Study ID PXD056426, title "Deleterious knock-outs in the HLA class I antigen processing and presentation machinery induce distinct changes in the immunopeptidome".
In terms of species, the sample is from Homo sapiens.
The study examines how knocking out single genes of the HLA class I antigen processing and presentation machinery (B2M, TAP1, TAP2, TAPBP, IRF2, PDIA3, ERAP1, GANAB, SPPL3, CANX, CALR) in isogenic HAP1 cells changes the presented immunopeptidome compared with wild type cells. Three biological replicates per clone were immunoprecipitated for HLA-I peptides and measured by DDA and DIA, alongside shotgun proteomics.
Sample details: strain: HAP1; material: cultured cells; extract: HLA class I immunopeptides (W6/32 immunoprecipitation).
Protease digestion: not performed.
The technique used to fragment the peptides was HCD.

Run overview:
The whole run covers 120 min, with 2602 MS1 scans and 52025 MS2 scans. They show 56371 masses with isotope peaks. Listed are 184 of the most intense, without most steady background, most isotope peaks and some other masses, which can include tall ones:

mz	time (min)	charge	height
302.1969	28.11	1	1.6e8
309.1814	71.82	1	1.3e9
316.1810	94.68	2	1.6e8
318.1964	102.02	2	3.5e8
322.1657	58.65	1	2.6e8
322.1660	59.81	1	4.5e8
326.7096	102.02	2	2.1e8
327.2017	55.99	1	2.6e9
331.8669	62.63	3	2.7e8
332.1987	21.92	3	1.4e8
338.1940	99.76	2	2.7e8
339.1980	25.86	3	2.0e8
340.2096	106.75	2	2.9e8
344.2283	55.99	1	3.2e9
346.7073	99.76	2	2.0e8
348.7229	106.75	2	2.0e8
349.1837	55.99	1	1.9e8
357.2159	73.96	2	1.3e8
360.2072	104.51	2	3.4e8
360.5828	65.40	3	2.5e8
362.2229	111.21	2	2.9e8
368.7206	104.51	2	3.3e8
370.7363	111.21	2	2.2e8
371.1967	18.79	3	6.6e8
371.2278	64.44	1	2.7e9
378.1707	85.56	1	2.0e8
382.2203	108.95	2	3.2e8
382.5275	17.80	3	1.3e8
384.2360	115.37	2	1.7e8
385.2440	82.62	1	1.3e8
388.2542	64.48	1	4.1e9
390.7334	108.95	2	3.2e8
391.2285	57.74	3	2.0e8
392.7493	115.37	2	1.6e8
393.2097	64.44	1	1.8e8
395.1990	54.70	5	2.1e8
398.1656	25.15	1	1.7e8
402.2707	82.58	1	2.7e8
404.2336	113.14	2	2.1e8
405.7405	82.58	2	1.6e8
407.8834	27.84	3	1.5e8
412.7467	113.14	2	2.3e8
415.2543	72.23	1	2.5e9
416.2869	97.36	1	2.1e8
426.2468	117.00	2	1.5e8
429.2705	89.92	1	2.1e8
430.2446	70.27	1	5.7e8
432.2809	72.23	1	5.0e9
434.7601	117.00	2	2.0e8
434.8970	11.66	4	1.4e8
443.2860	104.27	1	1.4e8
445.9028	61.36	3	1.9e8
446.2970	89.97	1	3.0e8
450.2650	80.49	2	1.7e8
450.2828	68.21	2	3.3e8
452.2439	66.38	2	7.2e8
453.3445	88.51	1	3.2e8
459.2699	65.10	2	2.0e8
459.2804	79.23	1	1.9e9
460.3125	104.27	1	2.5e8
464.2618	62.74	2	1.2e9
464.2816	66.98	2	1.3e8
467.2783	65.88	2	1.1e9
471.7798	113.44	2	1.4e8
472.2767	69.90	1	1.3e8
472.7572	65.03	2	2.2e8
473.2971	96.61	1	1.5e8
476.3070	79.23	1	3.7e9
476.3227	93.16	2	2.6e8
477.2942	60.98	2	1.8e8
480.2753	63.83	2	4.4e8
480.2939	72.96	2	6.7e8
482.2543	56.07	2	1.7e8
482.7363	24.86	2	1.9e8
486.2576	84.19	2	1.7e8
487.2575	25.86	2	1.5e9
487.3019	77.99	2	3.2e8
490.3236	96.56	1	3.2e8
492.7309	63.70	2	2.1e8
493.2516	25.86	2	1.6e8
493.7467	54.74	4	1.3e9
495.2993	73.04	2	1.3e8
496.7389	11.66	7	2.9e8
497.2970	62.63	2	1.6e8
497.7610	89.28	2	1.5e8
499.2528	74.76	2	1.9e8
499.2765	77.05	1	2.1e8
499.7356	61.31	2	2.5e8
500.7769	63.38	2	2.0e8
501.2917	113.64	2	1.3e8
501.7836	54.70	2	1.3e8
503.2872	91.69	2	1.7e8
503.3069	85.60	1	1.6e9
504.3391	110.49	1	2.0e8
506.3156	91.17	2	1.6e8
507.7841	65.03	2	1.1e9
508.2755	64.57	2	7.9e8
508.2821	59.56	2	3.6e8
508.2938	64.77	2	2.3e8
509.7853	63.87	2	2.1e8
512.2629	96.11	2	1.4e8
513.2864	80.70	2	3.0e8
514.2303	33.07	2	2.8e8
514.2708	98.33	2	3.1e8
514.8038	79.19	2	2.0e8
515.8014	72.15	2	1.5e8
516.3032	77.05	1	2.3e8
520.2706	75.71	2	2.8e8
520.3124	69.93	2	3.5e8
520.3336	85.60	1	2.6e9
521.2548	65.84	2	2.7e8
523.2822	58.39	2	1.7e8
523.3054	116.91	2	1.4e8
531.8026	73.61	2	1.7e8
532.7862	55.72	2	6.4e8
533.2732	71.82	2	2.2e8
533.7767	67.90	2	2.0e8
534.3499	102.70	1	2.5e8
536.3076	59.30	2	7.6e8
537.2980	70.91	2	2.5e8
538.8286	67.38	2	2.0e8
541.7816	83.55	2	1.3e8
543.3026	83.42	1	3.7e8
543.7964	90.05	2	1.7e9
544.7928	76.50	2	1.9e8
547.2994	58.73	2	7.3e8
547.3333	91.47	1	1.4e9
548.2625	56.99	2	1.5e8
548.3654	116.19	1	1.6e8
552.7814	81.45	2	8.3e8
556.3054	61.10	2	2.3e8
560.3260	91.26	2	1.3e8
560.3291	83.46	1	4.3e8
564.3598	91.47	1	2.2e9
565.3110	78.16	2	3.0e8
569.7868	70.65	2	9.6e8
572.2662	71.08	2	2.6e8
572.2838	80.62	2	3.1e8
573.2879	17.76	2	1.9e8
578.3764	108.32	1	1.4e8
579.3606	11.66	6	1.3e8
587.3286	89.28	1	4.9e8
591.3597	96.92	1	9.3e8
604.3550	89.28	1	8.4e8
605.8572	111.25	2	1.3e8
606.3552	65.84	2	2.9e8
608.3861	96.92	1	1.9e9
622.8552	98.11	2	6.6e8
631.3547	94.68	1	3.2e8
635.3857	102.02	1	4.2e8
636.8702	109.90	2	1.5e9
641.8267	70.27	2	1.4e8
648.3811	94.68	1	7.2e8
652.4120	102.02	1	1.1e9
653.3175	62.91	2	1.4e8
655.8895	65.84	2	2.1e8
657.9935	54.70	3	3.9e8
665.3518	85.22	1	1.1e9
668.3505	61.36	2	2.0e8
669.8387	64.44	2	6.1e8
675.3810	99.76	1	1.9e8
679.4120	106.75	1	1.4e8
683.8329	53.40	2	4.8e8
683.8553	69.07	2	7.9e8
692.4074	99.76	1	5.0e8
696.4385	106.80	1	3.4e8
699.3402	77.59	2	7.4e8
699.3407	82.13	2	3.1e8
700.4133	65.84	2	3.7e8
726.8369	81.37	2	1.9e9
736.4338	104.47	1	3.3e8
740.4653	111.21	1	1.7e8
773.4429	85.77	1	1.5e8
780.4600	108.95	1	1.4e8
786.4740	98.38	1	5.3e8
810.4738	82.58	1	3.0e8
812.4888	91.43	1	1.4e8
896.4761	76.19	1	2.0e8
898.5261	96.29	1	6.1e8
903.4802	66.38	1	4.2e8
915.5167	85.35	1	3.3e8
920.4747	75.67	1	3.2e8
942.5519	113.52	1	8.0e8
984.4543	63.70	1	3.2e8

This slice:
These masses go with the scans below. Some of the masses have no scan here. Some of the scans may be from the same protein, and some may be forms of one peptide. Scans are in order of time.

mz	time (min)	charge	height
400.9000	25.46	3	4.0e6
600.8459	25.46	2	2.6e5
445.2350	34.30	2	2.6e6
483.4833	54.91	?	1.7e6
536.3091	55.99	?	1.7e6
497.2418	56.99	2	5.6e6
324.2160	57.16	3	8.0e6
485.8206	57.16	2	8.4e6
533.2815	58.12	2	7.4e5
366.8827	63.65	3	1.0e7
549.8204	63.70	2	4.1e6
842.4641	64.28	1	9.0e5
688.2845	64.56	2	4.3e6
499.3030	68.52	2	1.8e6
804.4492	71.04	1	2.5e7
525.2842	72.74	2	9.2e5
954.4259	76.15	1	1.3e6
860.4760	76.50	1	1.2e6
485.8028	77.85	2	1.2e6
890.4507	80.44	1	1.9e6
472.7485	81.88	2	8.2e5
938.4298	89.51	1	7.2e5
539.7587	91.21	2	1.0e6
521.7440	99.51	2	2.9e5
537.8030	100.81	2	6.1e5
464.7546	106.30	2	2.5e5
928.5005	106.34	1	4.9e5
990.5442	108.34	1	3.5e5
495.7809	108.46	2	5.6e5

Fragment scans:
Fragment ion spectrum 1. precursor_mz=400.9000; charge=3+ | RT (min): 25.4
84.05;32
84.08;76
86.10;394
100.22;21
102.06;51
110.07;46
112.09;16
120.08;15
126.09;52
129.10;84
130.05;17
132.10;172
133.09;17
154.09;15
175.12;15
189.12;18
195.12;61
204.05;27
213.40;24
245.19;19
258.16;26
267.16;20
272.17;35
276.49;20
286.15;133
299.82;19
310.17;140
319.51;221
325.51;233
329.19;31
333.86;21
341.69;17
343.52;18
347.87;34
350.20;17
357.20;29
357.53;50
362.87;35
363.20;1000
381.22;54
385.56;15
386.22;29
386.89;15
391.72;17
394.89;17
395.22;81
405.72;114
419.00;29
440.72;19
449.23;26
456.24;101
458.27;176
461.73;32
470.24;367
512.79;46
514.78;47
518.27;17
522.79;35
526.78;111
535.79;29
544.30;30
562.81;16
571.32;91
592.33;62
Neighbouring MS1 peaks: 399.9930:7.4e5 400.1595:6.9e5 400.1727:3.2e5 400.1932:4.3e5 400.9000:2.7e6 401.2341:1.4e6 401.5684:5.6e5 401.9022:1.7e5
Explained peaks: y1 = 132.10 | y2 = 245.19 | y7^2+ = 458.27 | y8^2+ = 522.79 | b2 = 286.15 | b5^2+ = 350.20 | b5-17^2+ = 341.69 | b6-17^2+ = 405.72 | b7-17^2+ = 470.24 | b8-17^2+ = 526.78 | a2 = 258.16 | p-18^3+ = 394.89 | p-17^3+ = 395.22 | immonium E-18 = 84.05 | immonium L/I = 86.10 | immonium E = 102.06 | immonium R-17 = 112.09
What it could be: {"RETRRQELL": "98%"}
Source protein: tRNA-splicing endonuclease subunit Sen34 (TSEN34, Q9BSV6)

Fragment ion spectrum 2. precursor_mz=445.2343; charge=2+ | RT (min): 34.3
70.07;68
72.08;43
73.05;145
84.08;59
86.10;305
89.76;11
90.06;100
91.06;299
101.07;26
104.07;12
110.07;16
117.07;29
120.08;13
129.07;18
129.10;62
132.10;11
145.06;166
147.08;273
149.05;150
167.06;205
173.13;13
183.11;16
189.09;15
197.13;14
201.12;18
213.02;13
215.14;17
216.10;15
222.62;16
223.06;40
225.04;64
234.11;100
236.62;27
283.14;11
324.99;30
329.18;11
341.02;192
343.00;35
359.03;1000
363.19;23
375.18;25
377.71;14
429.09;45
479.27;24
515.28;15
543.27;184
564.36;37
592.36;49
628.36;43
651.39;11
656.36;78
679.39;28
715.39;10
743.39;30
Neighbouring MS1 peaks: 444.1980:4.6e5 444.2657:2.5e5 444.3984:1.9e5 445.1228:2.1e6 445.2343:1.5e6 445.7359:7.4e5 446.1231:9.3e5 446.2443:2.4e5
Explained peaks: y1 = 90.06 | y2 = 147.08 | y3 = 234.11 | b3 = 375.18 | b4^2+ = 236.62 | b5 = 543.27 | b6 = 656.36 | b7 = 743.39 | y2-18 = 129.07 | y3-18 = 216.10 | y4-18 = 329.18 | b5-64 = 479.27 | b6-64 = 592.36 | b7-64 = 679.39 | b7-18^2+ = 363.19 | a5 = 515.28 | a6 = 628.36 | a7 = 715.39 | immonium P = 70.07 | immonium L/I = 86.10
What it could be: {"RM[Oxidation]APALSGA": "99%"}
Source protein: Serine/arginine repetitive matrix protein 2 (SRRM2, Q9UQ35)

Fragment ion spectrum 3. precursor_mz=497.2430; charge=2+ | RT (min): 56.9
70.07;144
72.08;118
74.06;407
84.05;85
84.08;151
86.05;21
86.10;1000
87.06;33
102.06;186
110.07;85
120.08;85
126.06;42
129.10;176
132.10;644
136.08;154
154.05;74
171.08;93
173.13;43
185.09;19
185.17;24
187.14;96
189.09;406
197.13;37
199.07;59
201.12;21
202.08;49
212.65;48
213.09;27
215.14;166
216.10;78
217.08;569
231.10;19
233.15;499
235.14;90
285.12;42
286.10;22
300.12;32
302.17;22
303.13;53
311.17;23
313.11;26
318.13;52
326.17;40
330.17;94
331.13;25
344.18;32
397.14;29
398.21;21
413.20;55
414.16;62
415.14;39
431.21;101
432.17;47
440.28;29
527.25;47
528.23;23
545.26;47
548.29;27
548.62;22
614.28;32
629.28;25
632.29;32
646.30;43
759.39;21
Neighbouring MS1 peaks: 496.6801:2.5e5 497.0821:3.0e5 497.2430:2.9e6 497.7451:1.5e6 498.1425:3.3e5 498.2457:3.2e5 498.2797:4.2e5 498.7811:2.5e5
Explained peaks: y1 = 132.10 | y2 = 233.15 | b2 = 217.08 | b3 = 330.17 | b4 = 431.21 | b5 = 545.26 | b6 = 632.29 | y2-18 = 215.14 | y3-18 = 344.18 | y6-18 = 646.30 | y7-18 = 759.39 | b2-18 = 199.07 | b4-18 = 413.20 | b5-18 = 527.25 | b5-17 = 528.23 | b6-18 = 614.28 | a2 = 189.09 | a3 = 302.17 | int(NS) = 202.08 | int(ET-18) = 213.09 | int(TN) = 216.10 | int(ET) = 231.10 | int(TNS-18) = 285.12 | int(SET-18) = 300.12 | int(TNS) = 303.13 | int(NSE-18) = 313.11 | int(SET) = 318.13 | int(NSE) = 331.13 | int(TNSE) = 432.17 | immonium T = 74.06 | immonium E-18 = 84.05 | immonium L/I = 86.10 | immonium N = 87.06 | immonium E = 102.06
What it could be: {"SEITNSETL": "99%"}
Source protein: Serine-protein kinase ATM (ATM, Q13315)

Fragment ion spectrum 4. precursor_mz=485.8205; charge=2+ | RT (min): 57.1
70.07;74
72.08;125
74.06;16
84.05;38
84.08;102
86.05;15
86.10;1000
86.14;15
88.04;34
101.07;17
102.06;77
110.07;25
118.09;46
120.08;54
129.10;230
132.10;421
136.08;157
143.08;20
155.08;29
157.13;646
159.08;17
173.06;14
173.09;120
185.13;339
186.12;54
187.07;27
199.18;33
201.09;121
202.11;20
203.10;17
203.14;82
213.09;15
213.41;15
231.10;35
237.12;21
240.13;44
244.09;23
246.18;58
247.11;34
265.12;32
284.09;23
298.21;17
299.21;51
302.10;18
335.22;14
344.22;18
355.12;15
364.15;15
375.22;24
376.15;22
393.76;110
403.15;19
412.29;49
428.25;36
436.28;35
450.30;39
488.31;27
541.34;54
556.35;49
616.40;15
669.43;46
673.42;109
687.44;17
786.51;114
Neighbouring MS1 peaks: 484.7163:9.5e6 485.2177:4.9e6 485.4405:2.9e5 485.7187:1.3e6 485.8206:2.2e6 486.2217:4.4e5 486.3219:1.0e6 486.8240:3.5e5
Explained peaks: y1 = 118.09 | y2 = 246.18 | y3 = 375.22 | y4 = 488.31 | y5 = 616.40 | y6 = 673.42 | y7 = 786.51 | y7^2+ = 393.76 | y8^2+ = 450.30 | b2 = 185.13 | b3 = 298.21 | a2 = 157.13 | int(GK) = 186.12 | int(LGK) = 299.21 | int(LLGK) = 412.29 | int(GKIE) = 428.25 | immonium V = 72.08 | immonium E-18 = 84.05 | immonium K-17 = 84.08 | immonium L/I = 86.10 | immonium E = 102.06
What it could be: {"ALLGKIEKV": "99%"}
Source protein: Polypeptide N-acetylgalactosaminyltransferase 2 (GALNT2, Q10471)

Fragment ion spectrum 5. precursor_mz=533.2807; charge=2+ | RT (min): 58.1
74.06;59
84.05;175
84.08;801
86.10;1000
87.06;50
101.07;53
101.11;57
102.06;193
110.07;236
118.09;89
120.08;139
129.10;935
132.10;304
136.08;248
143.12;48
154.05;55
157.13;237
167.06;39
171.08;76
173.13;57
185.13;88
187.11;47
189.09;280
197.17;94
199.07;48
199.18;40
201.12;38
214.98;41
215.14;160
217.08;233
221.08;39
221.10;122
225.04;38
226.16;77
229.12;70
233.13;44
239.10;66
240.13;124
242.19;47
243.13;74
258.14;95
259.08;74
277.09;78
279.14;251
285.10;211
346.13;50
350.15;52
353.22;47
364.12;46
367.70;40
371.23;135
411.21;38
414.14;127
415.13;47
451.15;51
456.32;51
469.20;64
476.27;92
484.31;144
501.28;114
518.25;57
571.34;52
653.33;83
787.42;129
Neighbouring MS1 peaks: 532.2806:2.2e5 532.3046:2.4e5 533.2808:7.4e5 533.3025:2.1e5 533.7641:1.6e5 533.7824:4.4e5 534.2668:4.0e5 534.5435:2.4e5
Explained peaks: y1 = 132.10 | y2 = 279.14 | b2 = 258.14 | b3 = 371.23 | b4 = 484.31 | b5 = 571.34 | b7 = 787.42 | y2-64 = 215.14 | y5-64 = 518.25 | b2-18 = 240.13 | b3-18 = 353.22 | a1 = 101.11 | a4 = 456.32 | p-64^2+ = 501.28 | int(SEM[Oxidation]) = 364.12 | int(SSEM[Oxidation]) = 451.15 | immonium E-18 = 84.05 | immonium K-17 = 84.08 | immonium L/I = 86.10 | immonium E = 102.06
What it could be: {"KEIISSEM[Oxidation]L": "99%"}
Source protein: Aftiphilin (AFTPH, Q6ULP2)

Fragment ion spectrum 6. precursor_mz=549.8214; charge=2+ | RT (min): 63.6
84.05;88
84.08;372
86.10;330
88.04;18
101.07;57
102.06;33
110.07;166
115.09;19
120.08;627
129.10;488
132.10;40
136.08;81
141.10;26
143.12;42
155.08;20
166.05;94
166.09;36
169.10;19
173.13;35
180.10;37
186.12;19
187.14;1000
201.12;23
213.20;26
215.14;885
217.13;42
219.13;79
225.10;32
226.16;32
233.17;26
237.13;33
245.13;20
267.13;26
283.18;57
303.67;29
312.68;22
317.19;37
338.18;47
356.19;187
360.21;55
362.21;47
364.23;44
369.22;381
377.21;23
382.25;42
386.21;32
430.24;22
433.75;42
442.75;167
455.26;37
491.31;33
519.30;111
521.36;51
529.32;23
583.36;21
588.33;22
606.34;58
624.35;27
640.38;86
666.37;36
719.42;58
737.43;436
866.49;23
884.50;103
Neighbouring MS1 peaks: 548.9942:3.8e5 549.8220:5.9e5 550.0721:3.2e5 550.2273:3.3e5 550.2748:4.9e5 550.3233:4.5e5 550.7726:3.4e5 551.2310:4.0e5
Explained peaks: y1 = 132.10 | y2 = 219.13 | y3 = 356.19 | y4 = 455.26 | y5 = 583.36 | y6 = 640.38 | y7 = 737.43 | y7^2+ = 369.22 | y8 = 884.50 | y8^2+ = 442.75 | b2 = 215.14 | b3 = 362.21 | y2-18 = 201.12 | y3-18 = 338.18 | y5-18^2+ = 283.18 | y7-18 = 719.42 | y7-18^2+ = 360.21 | y8-18 = 866.49 | y8-18^2+ = 433.75 | a2 = 187.14 | int(PG) = 155.08 | int(GK) = 186.12 | int(FP-28) = 217.13 | int(HS) = 225.10 | int(VH) = 237.13 | int(FP) = 245.13 | int(PGKV) = 382.25 | int(FPGK) = 430.24 | int(PGKVH) = 519.30 | int(PGKVHS) = 606.34 | immonium K-17 = 84.08 | immonium L/I = 86.10 | immonium H = 110.07 | immonium F = 120.08
What it could be: {"TLFPGKVHSL": "99%"}
Source protein: tRNA (34-2'-O)-methyltransferase regulator WDR6 (WDR6, Q9NNW5)

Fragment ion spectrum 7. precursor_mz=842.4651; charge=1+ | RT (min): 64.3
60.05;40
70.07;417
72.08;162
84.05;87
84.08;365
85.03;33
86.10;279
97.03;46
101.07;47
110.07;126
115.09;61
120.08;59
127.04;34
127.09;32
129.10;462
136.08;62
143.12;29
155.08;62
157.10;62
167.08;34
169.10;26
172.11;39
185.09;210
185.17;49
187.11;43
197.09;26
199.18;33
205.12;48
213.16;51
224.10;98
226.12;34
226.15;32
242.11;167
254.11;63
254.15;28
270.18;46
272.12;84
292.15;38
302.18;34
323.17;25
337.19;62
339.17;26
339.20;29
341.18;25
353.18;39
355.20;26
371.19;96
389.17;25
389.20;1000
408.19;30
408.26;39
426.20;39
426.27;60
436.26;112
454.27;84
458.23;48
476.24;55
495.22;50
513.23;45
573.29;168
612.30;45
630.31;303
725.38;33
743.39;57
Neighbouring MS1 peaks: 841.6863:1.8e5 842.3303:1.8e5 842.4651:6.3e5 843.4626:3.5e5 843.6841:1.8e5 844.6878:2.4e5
Explained peaks: y2 = 205.12 | y3 = 292.15 | y4 = 389.20 | y5 = 476.24 | y6 = 573.29 | y7 = 630.31 | y8 = 743.39 | b2 = 213.16 | b3 = 270.18 | b5 = 454.27 | b8 = 725.38 | y2-18 = 187.11 | y4-18 = 371.19 | y5-18 = 458.23 | y7-18 = 612.30 | b5-18 = 436.26 | a2 = 185.17 | a5 = 426.27 | int(GP-28) = 127.09 | int(GP) = 155.08 | int(PS-28) = 157.10 | int(PS-18) = 167.08 | int(PS) = 185.09 | int(GPS-18) = 224.10 | int(GPS) = 242.11 | int(SPS-18) = 254.11 | int(SPS) = 272.12 | int(GPSP) = 339.17 | int(LGPS) = 355.20 | immonium S = 60.05 | immonium P = 70.07 | immonium V = 72.08 | immonium L/I = 86.10
What it could be: {"VLGPSPSSV": "99%"}
Source protein: BAH and coiled-coil domain-containing protein 1 (BAHCC1, Q9P281)

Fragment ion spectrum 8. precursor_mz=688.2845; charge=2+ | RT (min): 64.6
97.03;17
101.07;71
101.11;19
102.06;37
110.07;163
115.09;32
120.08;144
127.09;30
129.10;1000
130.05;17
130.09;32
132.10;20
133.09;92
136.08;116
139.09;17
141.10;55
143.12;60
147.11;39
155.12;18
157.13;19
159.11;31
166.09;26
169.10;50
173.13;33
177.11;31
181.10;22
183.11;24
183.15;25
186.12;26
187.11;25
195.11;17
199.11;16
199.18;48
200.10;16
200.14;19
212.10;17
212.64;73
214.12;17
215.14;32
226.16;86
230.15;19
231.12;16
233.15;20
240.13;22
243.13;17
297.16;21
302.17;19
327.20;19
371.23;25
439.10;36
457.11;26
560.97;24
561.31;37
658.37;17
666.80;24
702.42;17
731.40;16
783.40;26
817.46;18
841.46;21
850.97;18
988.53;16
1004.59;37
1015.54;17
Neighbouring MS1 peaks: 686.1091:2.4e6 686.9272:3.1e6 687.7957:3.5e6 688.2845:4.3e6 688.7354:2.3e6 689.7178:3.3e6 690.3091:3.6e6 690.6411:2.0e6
Explained peaks: no assignments
What it could be: no reliable match

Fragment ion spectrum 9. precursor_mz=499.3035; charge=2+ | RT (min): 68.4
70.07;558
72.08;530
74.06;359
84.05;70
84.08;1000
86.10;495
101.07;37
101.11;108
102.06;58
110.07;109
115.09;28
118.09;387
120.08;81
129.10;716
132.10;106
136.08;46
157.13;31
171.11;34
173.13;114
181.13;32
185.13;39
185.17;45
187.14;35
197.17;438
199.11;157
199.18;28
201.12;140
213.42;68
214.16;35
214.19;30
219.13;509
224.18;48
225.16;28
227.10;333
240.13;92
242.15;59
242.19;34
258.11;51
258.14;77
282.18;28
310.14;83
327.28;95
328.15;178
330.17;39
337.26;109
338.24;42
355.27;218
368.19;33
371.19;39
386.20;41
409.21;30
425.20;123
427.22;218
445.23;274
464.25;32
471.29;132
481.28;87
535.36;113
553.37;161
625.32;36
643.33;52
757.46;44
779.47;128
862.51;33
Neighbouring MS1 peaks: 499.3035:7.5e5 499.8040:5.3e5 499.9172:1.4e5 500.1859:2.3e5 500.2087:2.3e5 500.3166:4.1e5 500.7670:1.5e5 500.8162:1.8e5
Explained peaks: y1 = 118.09 | y2 = 219.13 | y4 = 445.23 | y6 = 643.33 | b2 = 242.19 | b3 = 355.27 | b5 = 553.37 | b7 = 779.47 | y2-18 = 201.12 | y3-18 = 330.17 | y4-18 = 427.22 | y6-18 = 625.32 | b2-18 = 224.18 | b2-17 = 225.16 | b3-18 = 337.26 | b3-17 = 338.24 | b5-18 = 535.36 | b8-18 = 862.51 | a1 = 101.11 | a2 = 214.19 | a3 = 327.28 | int(PT-28) = 171.11 | int(PT) = 199.11 | int(PE) = 227.10 | int(TPE-18) = 310.14 | int(TPE) = 328.15 | int(PTPE) = 425.20 | immonium P = 70.07 | immonium V = 72.08 | immonium T = 74.06 | immonium E-18 = 84.05 | immonium K-17 = 84.08 | immonium L/I = 86.10 | immonium E = 102.06
What it could be: {"KILPTPETV": "99%"}
Source protein: Serine-protein kinase ATM (ATM, Q13315)

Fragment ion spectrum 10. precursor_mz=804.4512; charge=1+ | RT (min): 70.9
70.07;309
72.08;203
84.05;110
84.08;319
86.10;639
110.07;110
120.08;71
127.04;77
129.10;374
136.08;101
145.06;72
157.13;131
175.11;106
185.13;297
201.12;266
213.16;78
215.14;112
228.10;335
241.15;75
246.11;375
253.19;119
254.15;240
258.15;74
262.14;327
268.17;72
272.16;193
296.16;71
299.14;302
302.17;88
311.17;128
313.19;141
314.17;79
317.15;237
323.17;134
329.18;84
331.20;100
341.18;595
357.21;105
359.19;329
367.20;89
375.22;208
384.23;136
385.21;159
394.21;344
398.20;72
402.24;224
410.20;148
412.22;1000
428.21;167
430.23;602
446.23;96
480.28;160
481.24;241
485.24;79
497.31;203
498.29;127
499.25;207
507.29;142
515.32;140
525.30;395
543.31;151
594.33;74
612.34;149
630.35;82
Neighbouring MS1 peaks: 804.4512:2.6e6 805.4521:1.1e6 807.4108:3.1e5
Explained peaks: y2 = 175.11 | y3 = 262.14 | y4 = 375.22 | b2 = 185.13 | b3 = 272.16 | b4 = 329.18 | b5 = 430.23 | b6 = 543.31 | b7 = 630.35 | y4-18 = 357.21 | b4-18 = 311.17 | b5-18 = 412.22 | b6-18 = 525.30 | b7-18 = 612.34 | a2 = 157.13 | a5 = 402.24 | a6 = 515.32 | int(SGT-18) = 228.10 | int(SGT) = 246.11 | int(LSG) = 258.15 | int(TLS) = 302.17 | int(LSGT) = 359.19 | immonium V = 72.08 | immonium L/I = 86.10
What it could be: {"ALSGTLSGV": "98%"}
Source protein: DNA replication licensing factor MCM5 (MCM5, P33992)

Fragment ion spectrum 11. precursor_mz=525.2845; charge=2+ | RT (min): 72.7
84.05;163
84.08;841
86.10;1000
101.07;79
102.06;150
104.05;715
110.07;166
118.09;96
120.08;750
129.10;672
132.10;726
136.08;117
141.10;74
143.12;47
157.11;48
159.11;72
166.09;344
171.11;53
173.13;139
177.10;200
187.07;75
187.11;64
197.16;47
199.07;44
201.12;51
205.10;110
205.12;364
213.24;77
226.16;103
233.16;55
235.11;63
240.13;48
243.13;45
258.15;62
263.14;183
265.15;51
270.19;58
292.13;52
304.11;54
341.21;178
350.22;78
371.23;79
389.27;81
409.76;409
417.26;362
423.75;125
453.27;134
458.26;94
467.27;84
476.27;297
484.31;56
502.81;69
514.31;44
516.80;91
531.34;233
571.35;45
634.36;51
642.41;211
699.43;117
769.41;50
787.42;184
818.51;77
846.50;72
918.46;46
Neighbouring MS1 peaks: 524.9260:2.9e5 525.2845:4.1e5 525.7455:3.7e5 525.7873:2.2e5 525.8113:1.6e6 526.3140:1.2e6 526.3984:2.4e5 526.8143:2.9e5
Relative to scan 5, this peptide measures about 15.99 Da lighter. Recurring here: scan 5's b2, b3, b4, b5, b7 and y1. Moved by the same mass: that scan's y2 to 263.14.
Explained peaks: y1 = 132.10 | y2 = 263.14 | b2 = 258.15 | b3 = 371.23 | b4 = 484.31 | b5 = 571.35 | b7 = 787.42 | b8 = 918.46 | b2-18 = 240.13 | b7-18 = 769.41 | int(SSE) = 304.11 | immonium E-18 = 84.05 | immonium K-17 = 84.08 | immonium L/I = 86.10 | immonium E = 102.06 | immonium M = 104.05
What it could be: {"KEIISSEML": "99%"}
Source protein: Aftiphilin (AFTPH, Q6ULP2)
Likely interfering peptide: RLFPKGFSV, charge 2, m/z 525.81; its peaks: y1 = 118.09 | y2 = 205.12 | b2 = 270.19 | b3 = 417.26 | b4 = 514.31 | y6 = 634.36 | b5 = 642.41 | b6 = 699.43 | b7 = 846.50

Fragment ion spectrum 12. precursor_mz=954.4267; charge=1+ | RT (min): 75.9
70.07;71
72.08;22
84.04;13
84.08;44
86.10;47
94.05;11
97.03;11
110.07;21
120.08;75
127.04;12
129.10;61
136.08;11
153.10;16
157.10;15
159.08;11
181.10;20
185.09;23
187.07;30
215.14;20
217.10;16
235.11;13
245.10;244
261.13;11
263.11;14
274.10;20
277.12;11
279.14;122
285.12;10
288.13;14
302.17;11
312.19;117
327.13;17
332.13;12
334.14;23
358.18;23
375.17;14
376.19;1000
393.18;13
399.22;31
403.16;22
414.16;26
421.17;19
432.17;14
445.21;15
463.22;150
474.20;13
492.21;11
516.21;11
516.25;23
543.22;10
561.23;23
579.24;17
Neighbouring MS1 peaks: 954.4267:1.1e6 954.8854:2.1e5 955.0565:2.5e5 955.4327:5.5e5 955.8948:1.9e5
Explained peaks: y2 = 279.14 | y3 = 376.19 | y4 = 463.22 | b2 = 187.07 | b3 = 334.14 | b4 = 421.17 | b5 = 492.21 | b6 = 579.24 | y2-64 = 215.14 | y2-18 = 261.13 | y3-64 = 312.19 | y3-18 = 358.18 | y4-64 = 399.22 | y4-18 = 445.21 | y5-18 = 516.25 | b4-18 = 403.16 | b5-18 = 474.20 | b6-18 = 561.23 | a2 = 159.08 | a4 = 393.18 | int(SP-28) = 157.10 | int(SP) = 185.09 | int(PM[Oxidation]-28) = 217.10 | int(FS) = 235.11 | int(PM[Oxidation]) = 245.10 | int(EF) = 277.12 | int(SPM[Oxidation]) = 332.13 | immonium P = 70.07 | immonium E-18 = 84.04 | immonium L/I = 86.10 | immonium F = 120.08
What it could be: {"GEFSASPM[Oxidation]L": "99%"}
Source protein: Serine/arginine repetitive matrix protein 2 (SRRM2, Q9UQ35)

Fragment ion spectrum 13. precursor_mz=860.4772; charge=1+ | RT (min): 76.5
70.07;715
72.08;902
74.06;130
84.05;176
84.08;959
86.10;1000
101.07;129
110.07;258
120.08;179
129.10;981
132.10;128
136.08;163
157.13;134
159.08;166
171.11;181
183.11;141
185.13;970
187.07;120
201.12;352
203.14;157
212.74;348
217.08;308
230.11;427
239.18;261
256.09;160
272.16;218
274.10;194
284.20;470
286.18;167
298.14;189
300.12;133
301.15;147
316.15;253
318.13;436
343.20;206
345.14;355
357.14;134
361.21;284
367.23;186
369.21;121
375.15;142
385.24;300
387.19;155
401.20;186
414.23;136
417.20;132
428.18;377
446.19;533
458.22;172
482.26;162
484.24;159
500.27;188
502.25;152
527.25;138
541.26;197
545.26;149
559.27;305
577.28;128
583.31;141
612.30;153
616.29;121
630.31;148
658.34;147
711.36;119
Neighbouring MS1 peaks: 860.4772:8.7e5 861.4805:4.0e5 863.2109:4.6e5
Explained peaks: y1 = 132.10 | y2 = 203.14 | y4 = 361.21 | y6 = 577.28 | b2 = 185.13 | b3 = 284.20 | b4 = 385.24 | b5 = 500.27 | b7 = 658.34 | y4-18 = 343.20 | y5-18 = 458.22 | y6-18 = 559.27 | b4-18 = 367.23 | b5-18 = 482.26 | b6-18 = 583.31 | b8-18 = 711.36 | a2 = 157.13 | int(TGA) = 230.11 | int(DTG-18) = 256.09 | int(AVT) = 272.16 | int(DTG) = 274.10 | int(VTD-18) = 298.14 | int(TDT-18) = 300.12 | int(VTD) = 316.15 | int(TDT) = 318.13 | int(DTGA) = 345.14 | int(TDTG) = 375.15 | int(AVTD) = 387.19 | int(VTDT) = 417.20 | immonium V = 72.08 | immonium T = 74.06 | immonium L/I = 86.10
What it could be: {"LAVTDTGAL": "99%"}
Source protein: tRNA (34-2'-O)-methyltransferase regulator WDR6 (WDR6, Q9NNW5)

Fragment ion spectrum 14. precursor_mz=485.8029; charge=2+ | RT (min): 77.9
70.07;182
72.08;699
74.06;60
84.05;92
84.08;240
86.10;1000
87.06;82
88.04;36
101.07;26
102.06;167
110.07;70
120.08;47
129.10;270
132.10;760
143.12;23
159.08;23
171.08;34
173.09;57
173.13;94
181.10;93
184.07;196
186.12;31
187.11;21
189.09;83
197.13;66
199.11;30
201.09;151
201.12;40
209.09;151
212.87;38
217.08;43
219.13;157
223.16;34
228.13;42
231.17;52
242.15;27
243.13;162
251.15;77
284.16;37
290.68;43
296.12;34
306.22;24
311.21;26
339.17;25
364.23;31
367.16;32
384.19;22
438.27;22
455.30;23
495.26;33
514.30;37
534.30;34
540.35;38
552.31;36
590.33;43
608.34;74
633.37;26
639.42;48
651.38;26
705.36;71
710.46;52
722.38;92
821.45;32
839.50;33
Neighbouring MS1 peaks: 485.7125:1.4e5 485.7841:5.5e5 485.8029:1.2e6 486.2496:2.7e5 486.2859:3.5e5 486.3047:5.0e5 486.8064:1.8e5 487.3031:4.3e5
Explained peaks: y1 = 132.10 | b5 = 540.35 | b6 = 639.42 | b7 = 710.46 | b8 = 839.50 | y2-18 = 243.13 | b6-18^2+ = 311.21 | int(AE-28) = 173.09 | int(AE) = 201.09 | int(GVA) = 228.13 | int(LQ) = 242.15 | immonium V = 72.08 | immonium E-18 = 84.05 | immonium K-17 = 84.08 | immonium L/I = 86.10 | immonium Q = 101.07 | immonium E = 102.06
What it could be: {"KLLQGVAEL": "95%"}
Source protein: Consortin (CNST, Q6PJW8)

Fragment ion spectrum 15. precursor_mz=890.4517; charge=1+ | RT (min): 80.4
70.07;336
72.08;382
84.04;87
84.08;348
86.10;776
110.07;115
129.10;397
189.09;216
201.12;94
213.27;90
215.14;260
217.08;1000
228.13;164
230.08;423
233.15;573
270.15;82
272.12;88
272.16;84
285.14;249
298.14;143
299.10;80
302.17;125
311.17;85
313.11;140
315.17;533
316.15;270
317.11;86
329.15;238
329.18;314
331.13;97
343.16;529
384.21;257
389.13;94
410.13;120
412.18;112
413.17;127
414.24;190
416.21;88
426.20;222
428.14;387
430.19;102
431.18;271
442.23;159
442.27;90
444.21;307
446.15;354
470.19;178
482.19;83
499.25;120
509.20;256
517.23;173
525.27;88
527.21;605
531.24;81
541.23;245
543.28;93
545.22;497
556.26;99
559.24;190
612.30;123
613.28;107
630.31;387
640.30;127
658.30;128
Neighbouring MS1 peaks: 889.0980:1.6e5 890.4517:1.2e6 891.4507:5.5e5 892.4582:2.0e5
Explained peaks: y2 = 233.15 | b2 = 217.08 | b3 = 316.15 | b4 = 431.18 | b6 = 545.22 | b7 = 658.30 | y2-18 = 215.14 | y5-18 = 442.27 | b4-18 = 413.17 | b5-18 = 470.19 | b6-18 = 527.21 | b7-18 = 640.30 | a2 = 189.09 | a6 = 517.23 | a7 = 630.31 | int(GGI) = 228.13 | int(DGG) = 230.08 | int(VDG) = 272.12 | int(GIT) = 272.16 | int(VDGG) = 329.15 | int(GGIT) = 329.18 | int(DGGI) = 343.16 | immonium V = 72.08 | immonium E-18 = 84.04 | immonium L/I = 86.10
What it could be: {"SEVDGGITL": "60%", "ESVNDLTL": "35%"}
More than one peptide fits the precursor and some of the fragments.
Source protein: Two pore channel protein 1 (TPCN1, Q9ULQ1), if the peptide is right

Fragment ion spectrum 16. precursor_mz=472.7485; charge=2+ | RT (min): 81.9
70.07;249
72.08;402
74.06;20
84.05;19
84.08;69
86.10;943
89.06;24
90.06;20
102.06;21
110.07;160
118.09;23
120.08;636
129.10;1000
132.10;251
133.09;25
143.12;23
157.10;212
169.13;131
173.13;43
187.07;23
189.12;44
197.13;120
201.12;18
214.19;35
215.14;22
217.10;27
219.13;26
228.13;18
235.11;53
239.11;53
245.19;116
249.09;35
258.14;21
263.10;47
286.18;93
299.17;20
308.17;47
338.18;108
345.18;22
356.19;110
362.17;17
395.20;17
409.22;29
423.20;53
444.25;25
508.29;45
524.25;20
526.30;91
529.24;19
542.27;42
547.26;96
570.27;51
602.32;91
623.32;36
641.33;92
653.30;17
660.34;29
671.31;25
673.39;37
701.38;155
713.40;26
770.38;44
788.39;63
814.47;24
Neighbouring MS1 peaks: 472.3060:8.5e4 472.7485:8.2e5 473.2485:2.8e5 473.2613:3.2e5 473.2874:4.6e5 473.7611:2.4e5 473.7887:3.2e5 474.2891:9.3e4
Explained peaks: y1 = 118.09 | y2 = 219.13 | y3 = 356.19 | y5 = 526.30 | y6 = 641.33 | y7 = 788.39 | b2 = 157.10 | y2-18 = 201.12 | y3-18 = 338.18 | y5-18 = 508.29 | y6-18 = 623.32 | y7-18 = 770.38 | a2 = 129.10 | int(FD-28) = 235.11 | int(HT) = 239.11 | int(FD) = 263.10 | int(GLH) = 308.17 | int(VFD) = 362.17 | int(GLHT) = 409.22 | int(DGLH) = 423.20 | immonium V = 72.08 | immonium T = 74.06 | immonium L/I = 86.10 | immonium H = 110.07 | immonium F = 120.08
What it could be: {"GVFDGLHTV": "98%"}
Source protein: Biotinidase (BTD, P43251)

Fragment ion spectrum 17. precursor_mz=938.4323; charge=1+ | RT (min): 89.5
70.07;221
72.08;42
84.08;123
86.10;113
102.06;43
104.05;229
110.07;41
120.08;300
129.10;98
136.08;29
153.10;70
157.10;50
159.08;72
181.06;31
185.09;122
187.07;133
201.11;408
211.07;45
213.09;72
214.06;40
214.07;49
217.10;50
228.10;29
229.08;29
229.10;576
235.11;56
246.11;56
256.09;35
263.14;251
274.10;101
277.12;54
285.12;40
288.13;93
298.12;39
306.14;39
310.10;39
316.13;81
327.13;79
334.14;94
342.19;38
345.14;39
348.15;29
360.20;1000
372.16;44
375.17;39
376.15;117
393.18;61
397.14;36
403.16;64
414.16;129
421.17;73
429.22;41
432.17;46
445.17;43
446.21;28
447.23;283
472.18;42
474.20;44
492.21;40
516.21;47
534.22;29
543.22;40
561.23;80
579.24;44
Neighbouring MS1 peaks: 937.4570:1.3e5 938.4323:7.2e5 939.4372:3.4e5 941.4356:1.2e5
Against scan 12, this peptide measures about 15.99 Da lighter. Shared peaks include scan 12's b2, b3, b4, b5 and b6. Shifted by that mass: that scan's y2 to 263.14, y3 to 360.20, y4 to 447.23.
Explained peaks: y2 = 263.14 | y3 = 360.20 | y4 = 447.23 | b2 = 187.07 | b3 = 334.14 | b4 = 421.17 | b5 = 492.21 | b6 = 579.24 | y3-18 = 342.19 | y4-18 = 429.22 | b4-18 = 403.16 | b5-18 = 474.20 | b6-18 = 561.23 | a2 = 159.08 | a3 = 306.14 | a4 = 393.18 | int(SP-28) = 157.10 | int(SP) = 185.09 | int(PM-28) = 201.11 | int(FS-18) = 217.10 | int(SAS-18) = 228.10 | int(PM) = 229.10 | int(FS) = 235.11 | int(SAS) = 246.11 | int(EF) = 277.12 | int(SPM-18) = 298.12 | int(SPM) = 316.13 | immonium P = 70.07 | immonium L/I = 86.10 | immonium E = 102.06 | immonium M = 104.05 | immonium F = 120.08
What it could be: {"GEFSASPML": "99%"}
Source protein: Serine/arginine repetitive matrix protein 2 (SRRM2, Q9UQ35)

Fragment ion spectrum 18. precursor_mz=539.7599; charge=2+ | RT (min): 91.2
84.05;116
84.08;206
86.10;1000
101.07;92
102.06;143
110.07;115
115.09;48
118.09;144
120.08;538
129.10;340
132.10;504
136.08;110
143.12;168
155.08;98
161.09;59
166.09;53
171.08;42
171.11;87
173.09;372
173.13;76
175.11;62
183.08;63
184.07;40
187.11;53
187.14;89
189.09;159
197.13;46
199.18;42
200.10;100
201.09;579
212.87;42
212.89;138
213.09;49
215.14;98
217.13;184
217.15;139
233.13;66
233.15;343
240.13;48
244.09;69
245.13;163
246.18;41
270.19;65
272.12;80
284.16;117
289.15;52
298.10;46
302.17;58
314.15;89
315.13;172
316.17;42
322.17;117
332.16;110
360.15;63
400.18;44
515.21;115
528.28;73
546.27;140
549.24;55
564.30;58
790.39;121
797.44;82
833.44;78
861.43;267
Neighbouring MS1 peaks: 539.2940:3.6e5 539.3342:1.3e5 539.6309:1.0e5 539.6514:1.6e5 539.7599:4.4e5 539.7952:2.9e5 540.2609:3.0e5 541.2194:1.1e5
Explained peaks: y1 = 132.10 | y2 = 233.15 | y5 = 564.30 | b2 = 201.09 | b3 = 272.12 | b4 = 400.18 | b5 = 515.21 | y2-18 = 215.14 | y3-18 = 302.17 | b2-18 = 183.08 | a2 = 173.09 | int(ST-28) = 161.09 | int(ST-18) = 171.08 | int(ST) = 189.09 | int(AQ) = 200.10 | int(DP) = 213.09 | int(PF-28) = 217.13 | int(QD) = 244.09 | int(PF) = 245.13 | int(PFS-18) = 314.15 | int(AQD) = 315.13 | int(PFS) = 332.16 | int(DPF) = 360.15 | immonium E-18 = 84.05 | immonium L/I = 86.10 | immonium Q = 101.07 | immonium E = 102.06 | immonium F = 120.08
What it could be: {"AEAQDPFSTL": "99%"}
Source protein: AT-rich interactive domain-containing protein 1A (ARID1A, O14497)

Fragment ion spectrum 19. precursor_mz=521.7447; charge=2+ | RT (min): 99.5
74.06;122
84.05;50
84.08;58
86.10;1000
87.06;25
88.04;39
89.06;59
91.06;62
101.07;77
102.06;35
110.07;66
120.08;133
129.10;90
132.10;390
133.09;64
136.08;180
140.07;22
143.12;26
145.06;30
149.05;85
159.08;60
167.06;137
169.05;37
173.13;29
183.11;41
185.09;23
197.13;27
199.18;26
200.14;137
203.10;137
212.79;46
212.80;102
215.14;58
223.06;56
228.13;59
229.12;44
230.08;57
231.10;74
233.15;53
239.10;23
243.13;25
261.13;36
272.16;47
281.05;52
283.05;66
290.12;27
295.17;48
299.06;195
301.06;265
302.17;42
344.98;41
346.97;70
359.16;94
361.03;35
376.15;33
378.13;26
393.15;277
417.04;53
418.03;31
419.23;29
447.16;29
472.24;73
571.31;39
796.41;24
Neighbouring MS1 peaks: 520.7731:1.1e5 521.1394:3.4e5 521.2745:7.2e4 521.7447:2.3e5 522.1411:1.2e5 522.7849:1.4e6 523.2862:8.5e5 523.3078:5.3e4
Explained peaks: y1 = 132.10 | y2 = 233.15 | b2 = 231.10 | b3 = 378.13 | y2-18 = 215.14 | y3-18 = 272.16 | y4-18 = 419.23 | a1 = 74.06 | a2 = 203.10 | int(M[Oxidation]LD) = 376.15 | immonium E-18 = 84.05 | immonium L/I = 86.10 | immonium D = 88.04 | immonium E = 102.06 | immonium F = 120.08
What it could be: {"TEM[Oxidation]LDFGTL": "95%"}
Source protein: Transmembrane protein 131 (TMEM131, Q92545)

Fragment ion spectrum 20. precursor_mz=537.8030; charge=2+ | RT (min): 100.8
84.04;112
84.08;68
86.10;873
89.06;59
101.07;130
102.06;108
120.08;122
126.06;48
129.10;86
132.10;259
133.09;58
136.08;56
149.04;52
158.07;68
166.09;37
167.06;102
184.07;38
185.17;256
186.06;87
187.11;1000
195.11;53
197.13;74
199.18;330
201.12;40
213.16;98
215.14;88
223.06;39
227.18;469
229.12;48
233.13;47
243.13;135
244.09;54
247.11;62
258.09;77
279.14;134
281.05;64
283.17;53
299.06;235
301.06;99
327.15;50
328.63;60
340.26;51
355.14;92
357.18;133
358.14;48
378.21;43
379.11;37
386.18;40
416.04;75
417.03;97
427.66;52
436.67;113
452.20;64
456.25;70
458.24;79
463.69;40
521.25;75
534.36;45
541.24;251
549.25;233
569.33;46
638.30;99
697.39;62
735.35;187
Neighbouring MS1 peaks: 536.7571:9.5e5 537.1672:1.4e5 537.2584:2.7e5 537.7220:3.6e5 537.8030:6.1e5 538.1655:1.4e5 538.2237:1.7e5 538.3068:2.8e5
Explained peaks: y1 = 132.10 | y2 = 279.14 | y3 = 378.21 | b2 = 213.16 | b4 = 456.25 | b5 = 569.33 | b6 = 697.39 | y2-64 = 215.14 | a2 = 185.17 | int(LQD) = 357.18 | immonium Q-17 = 84.04 | immonium L/I = 86.10 | immonium Q = 101.07
What it could be: {"VLQDIQVM[Oxidation]L": "80%"}
Source protein: DNA replication licensing factor MCM5 (MCM5, P33992), if the peptide is right

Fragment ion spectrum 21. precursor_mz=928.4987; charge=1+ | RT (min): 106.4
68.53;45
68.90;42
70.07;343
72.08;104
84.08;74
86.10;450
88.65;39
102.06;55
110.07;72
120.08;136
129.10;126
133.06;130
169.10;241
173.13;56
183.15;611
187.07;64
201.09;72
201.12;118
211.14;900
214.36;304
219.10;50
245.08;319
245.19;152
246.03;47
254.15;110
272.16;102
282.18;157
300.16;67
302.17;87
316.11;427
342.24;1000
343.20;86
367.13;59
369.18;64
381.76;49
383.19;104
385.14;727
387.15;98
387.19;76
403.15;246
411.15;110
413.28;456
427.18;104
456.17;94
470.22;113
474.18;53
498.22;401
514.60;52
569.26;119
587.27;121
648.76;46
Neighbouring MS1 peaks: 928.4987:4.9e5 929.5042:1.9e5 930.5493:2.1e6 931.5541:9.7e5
Explained peaks: y2 = 245.19 | y3 = 342.24 | y4 = 413.28 | b2 = 245.08 | b3 = 316.11 | b4 = 403.15 | b6 = 587.27 | b4-18 = 385.14 | b5-18 = 498.22 | b6-18 = 569.26 | int(AP) = 169.10 | int(SI-28) = 173.13 | int(PI-28) = 183.15 | int(EA) = 201.09 | int(SI) = 201.12 | int(PI) = 211.14 | int(ASI-18) = 254.15 | int(ASI) = 272.16 | int(IAP) = 282.18 | int(ASIA) = 343.20 | immonium P = 70.07 | immonium L/I = 86.10 | immonium E = 102.06
What it could be: {"DEASIAPIL": "99%"}
Source protein: FAD synthase (FLAD1, Q8NFF5)

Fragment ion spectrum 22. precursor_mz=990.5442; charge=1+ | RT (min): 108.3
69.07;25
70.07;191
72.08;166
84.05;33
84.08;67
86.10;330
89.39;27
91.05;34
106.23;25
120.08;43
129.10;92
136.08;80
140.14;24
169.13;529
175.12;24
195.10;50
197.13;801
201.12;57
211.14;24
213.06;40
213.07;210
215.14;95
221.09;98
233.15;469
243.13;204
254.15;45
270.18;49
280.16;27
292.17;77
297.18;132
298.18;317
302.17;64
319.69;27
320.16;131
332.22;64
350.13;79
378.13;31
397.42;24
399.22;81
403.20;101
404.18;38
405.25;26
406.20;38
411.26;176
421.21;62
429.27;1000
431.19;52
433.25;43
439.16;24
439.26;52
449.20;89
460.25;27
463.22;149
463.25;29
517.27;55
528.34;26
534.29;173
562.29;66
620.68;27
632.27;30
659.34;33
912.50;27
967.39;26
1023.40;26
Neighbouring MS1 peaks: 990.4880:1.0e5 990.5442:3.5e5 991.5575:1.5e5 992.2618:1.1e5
Explained peaks: y2 = 233.15 | y3 = 332.22 | y4 = 429.27 | y5 = 528.34 | b2 = 243.13 | b3 = 406.20 | b4 = 463.22 | b5 = 562.29 | b6 = 659.34 | y4-18 = 411.26 | a2 = 215.14 | a5 = 534.29 | int(VP-28) = 169.13 | int(VP) = 197.13 | int(VT) = 201.12 | int(YG) = 221.09 | int(GVP) = 254.15 | int(PVT-18) = 280.16 | int(PVT) = 298.18 | int(YGV) = 320.16 | int(EYG) = 350.13 | int(EYGV) = 449.20 | immonium P = 70.07 | immonium V = 72.08 | immonium E-18 = 84.05 | immonium L/I = 86.10 | immonium Y = 136.08
What it could be: {"LEYGVPVTL": "90%"}
Source protein: 6-phosphogluconate dehydrogenase, decarboxylating (PGD, P52209)

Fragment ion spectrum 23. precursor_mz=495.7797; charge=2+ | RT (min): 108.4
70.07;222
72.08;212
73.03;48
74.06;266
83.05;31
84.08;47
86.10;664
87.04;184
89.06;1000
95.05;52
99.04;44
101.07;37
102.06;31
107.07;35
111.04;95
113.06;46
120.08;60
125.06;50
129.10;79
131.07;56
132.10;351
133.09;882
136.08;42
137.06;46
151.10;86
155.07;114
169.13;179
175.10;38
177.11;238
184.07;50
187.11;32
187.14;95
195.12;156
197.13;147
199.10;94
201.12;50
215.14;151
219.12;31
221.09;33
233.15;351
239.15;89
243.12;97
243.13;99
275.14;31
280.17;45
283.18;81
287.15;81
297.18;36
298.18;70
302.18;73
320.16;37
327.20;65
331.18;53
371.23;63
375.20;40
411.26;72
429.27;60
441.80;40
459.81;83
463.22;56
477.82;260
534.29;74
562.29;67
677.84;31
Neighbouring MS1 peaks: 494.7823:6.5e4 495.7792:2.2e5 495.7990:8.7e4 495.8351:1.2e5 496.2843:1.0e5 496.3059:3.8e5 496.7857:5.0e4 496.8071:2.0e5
Same neutral mass as scan 22, in a different charge state and at about the same time. The peaks in common include that scan's b2, b4, b5, y2 and y4.
Explained peaks: y1 = 132.10 | y2 = 233.15 | y4 = 429.27 | b2 = 243.13 | b4 = 463.22 | b5 = 562.29 | y4-18 = 411.26 | a2 = 215.14 | a5 = 534.29 | int(PVT-18) = 280.17 | int(PVT) = 298.18 | int(YGV) = 320.16 | immonium P = 70.07 | immonium V = 72.08 | immonium T = 74.06 | immonium L/I = 86.10 | immonium E = 102.06 | immonium Y = 136.08
What it could be: {"LEYGVPVTL": "99%"}
Source protein: 6-phosphogluconate dehydrogenase, decarboxylating (PGD, P52209)

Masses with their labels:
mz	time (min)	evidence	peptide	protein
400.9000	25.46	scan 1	RETRRQELL	TSEN34
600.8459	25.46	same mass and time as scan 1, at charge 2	RETRRQELL	TSEN34
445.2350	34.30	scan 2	RM[Oxidation]APALSGA	SRRM2
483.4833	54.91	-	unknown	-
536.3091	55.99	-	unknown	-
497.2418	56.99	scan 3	SEITNSETL	ATM
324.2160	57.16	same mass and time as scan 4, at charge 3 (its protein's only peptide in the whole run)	ALLGKIEKV	GALNT2 (rests on one peptide)
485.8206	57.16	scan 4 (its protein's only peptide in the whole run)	ALLGKIEKV	GALNT2 (rests on one peptide)
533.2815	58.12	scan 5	KEIISSEM[Oxidation]L	AFTPH
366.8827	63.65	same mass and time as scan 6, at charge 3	TLFPGKVHSL	WDR6
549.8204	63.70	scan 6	TLFPGKVHSL	WDR6
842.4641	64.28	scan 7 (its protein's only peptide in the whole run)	VLGPSPSSV	BAHCC1 (rests on one peptide)
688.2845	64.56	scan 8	unknown	-
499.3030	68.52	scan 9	KILPTPETV	ATM
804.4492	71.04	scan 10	ALSGTLSGV	MCM5
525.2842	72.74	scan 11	KEIISSEML	AFTPH
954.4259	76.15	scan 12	GEFSASPM[Oxidation]L	SRRM2
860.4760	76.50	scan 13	LAVTDTGAL	WDR6
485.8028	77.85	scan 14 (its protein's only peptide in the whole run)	KLLQGVAEL	CNST (rests on one peptide)
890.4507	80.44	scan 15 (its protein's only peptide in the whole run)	SEVDGGITL (uncertain)	TPCN1, if the peptide is right (rests on one peptide)
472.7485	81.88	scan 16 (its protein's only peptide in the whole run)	GVFDGLHTV	BTD (rests on one peptide)
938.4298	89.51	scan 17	GEFSASPML	SRRM2
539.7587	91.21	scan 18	AEAQDPFSTL	ARID1A
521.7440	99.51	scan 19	TEM[Oxidation]LDFGTL	TMEM131
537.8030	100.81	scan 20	VLQDIQVM[Oxidation]L (uncertain)	MCM5, if the peptide is right
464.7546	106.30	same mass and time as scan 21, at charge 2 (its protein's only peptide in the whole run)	DEASIAPIL	FLAD1 (rests on one peptide)
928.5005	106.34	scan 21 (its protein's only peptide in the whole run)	DEASIAPIL	FLAD1 (rests on one peptide)
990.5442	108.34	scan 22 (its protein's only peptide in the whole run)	LEYGVPVTL	PGD (rests on one peptide)
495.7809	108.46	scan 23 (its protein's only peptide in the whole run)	LEYGVPVTL	PGD (rests on one peptide)

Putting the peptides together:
- Scans 2, 12 and 17: 2 peptides of Serine/arginine repetitive matrix protein 2 (SRRM2, Q9UQ35). These scans cover residues 1119-1127 and 2370-2378 of its 2752 residues.
- Scans 3 and 9: 2 peptides of Serine-protein kinase ATM (ATM, Q13315). These scans cover residues 707-715 and 2898-2906 of its 3056 residues.
- Scans 6 and 13: 2 peptides of tRNA (34-2'-O)-methyltransferase regulator WDR6 (WDR6, Q9NNW5). These scans cover residues 363-371 and 432-441 of its 1121 residues.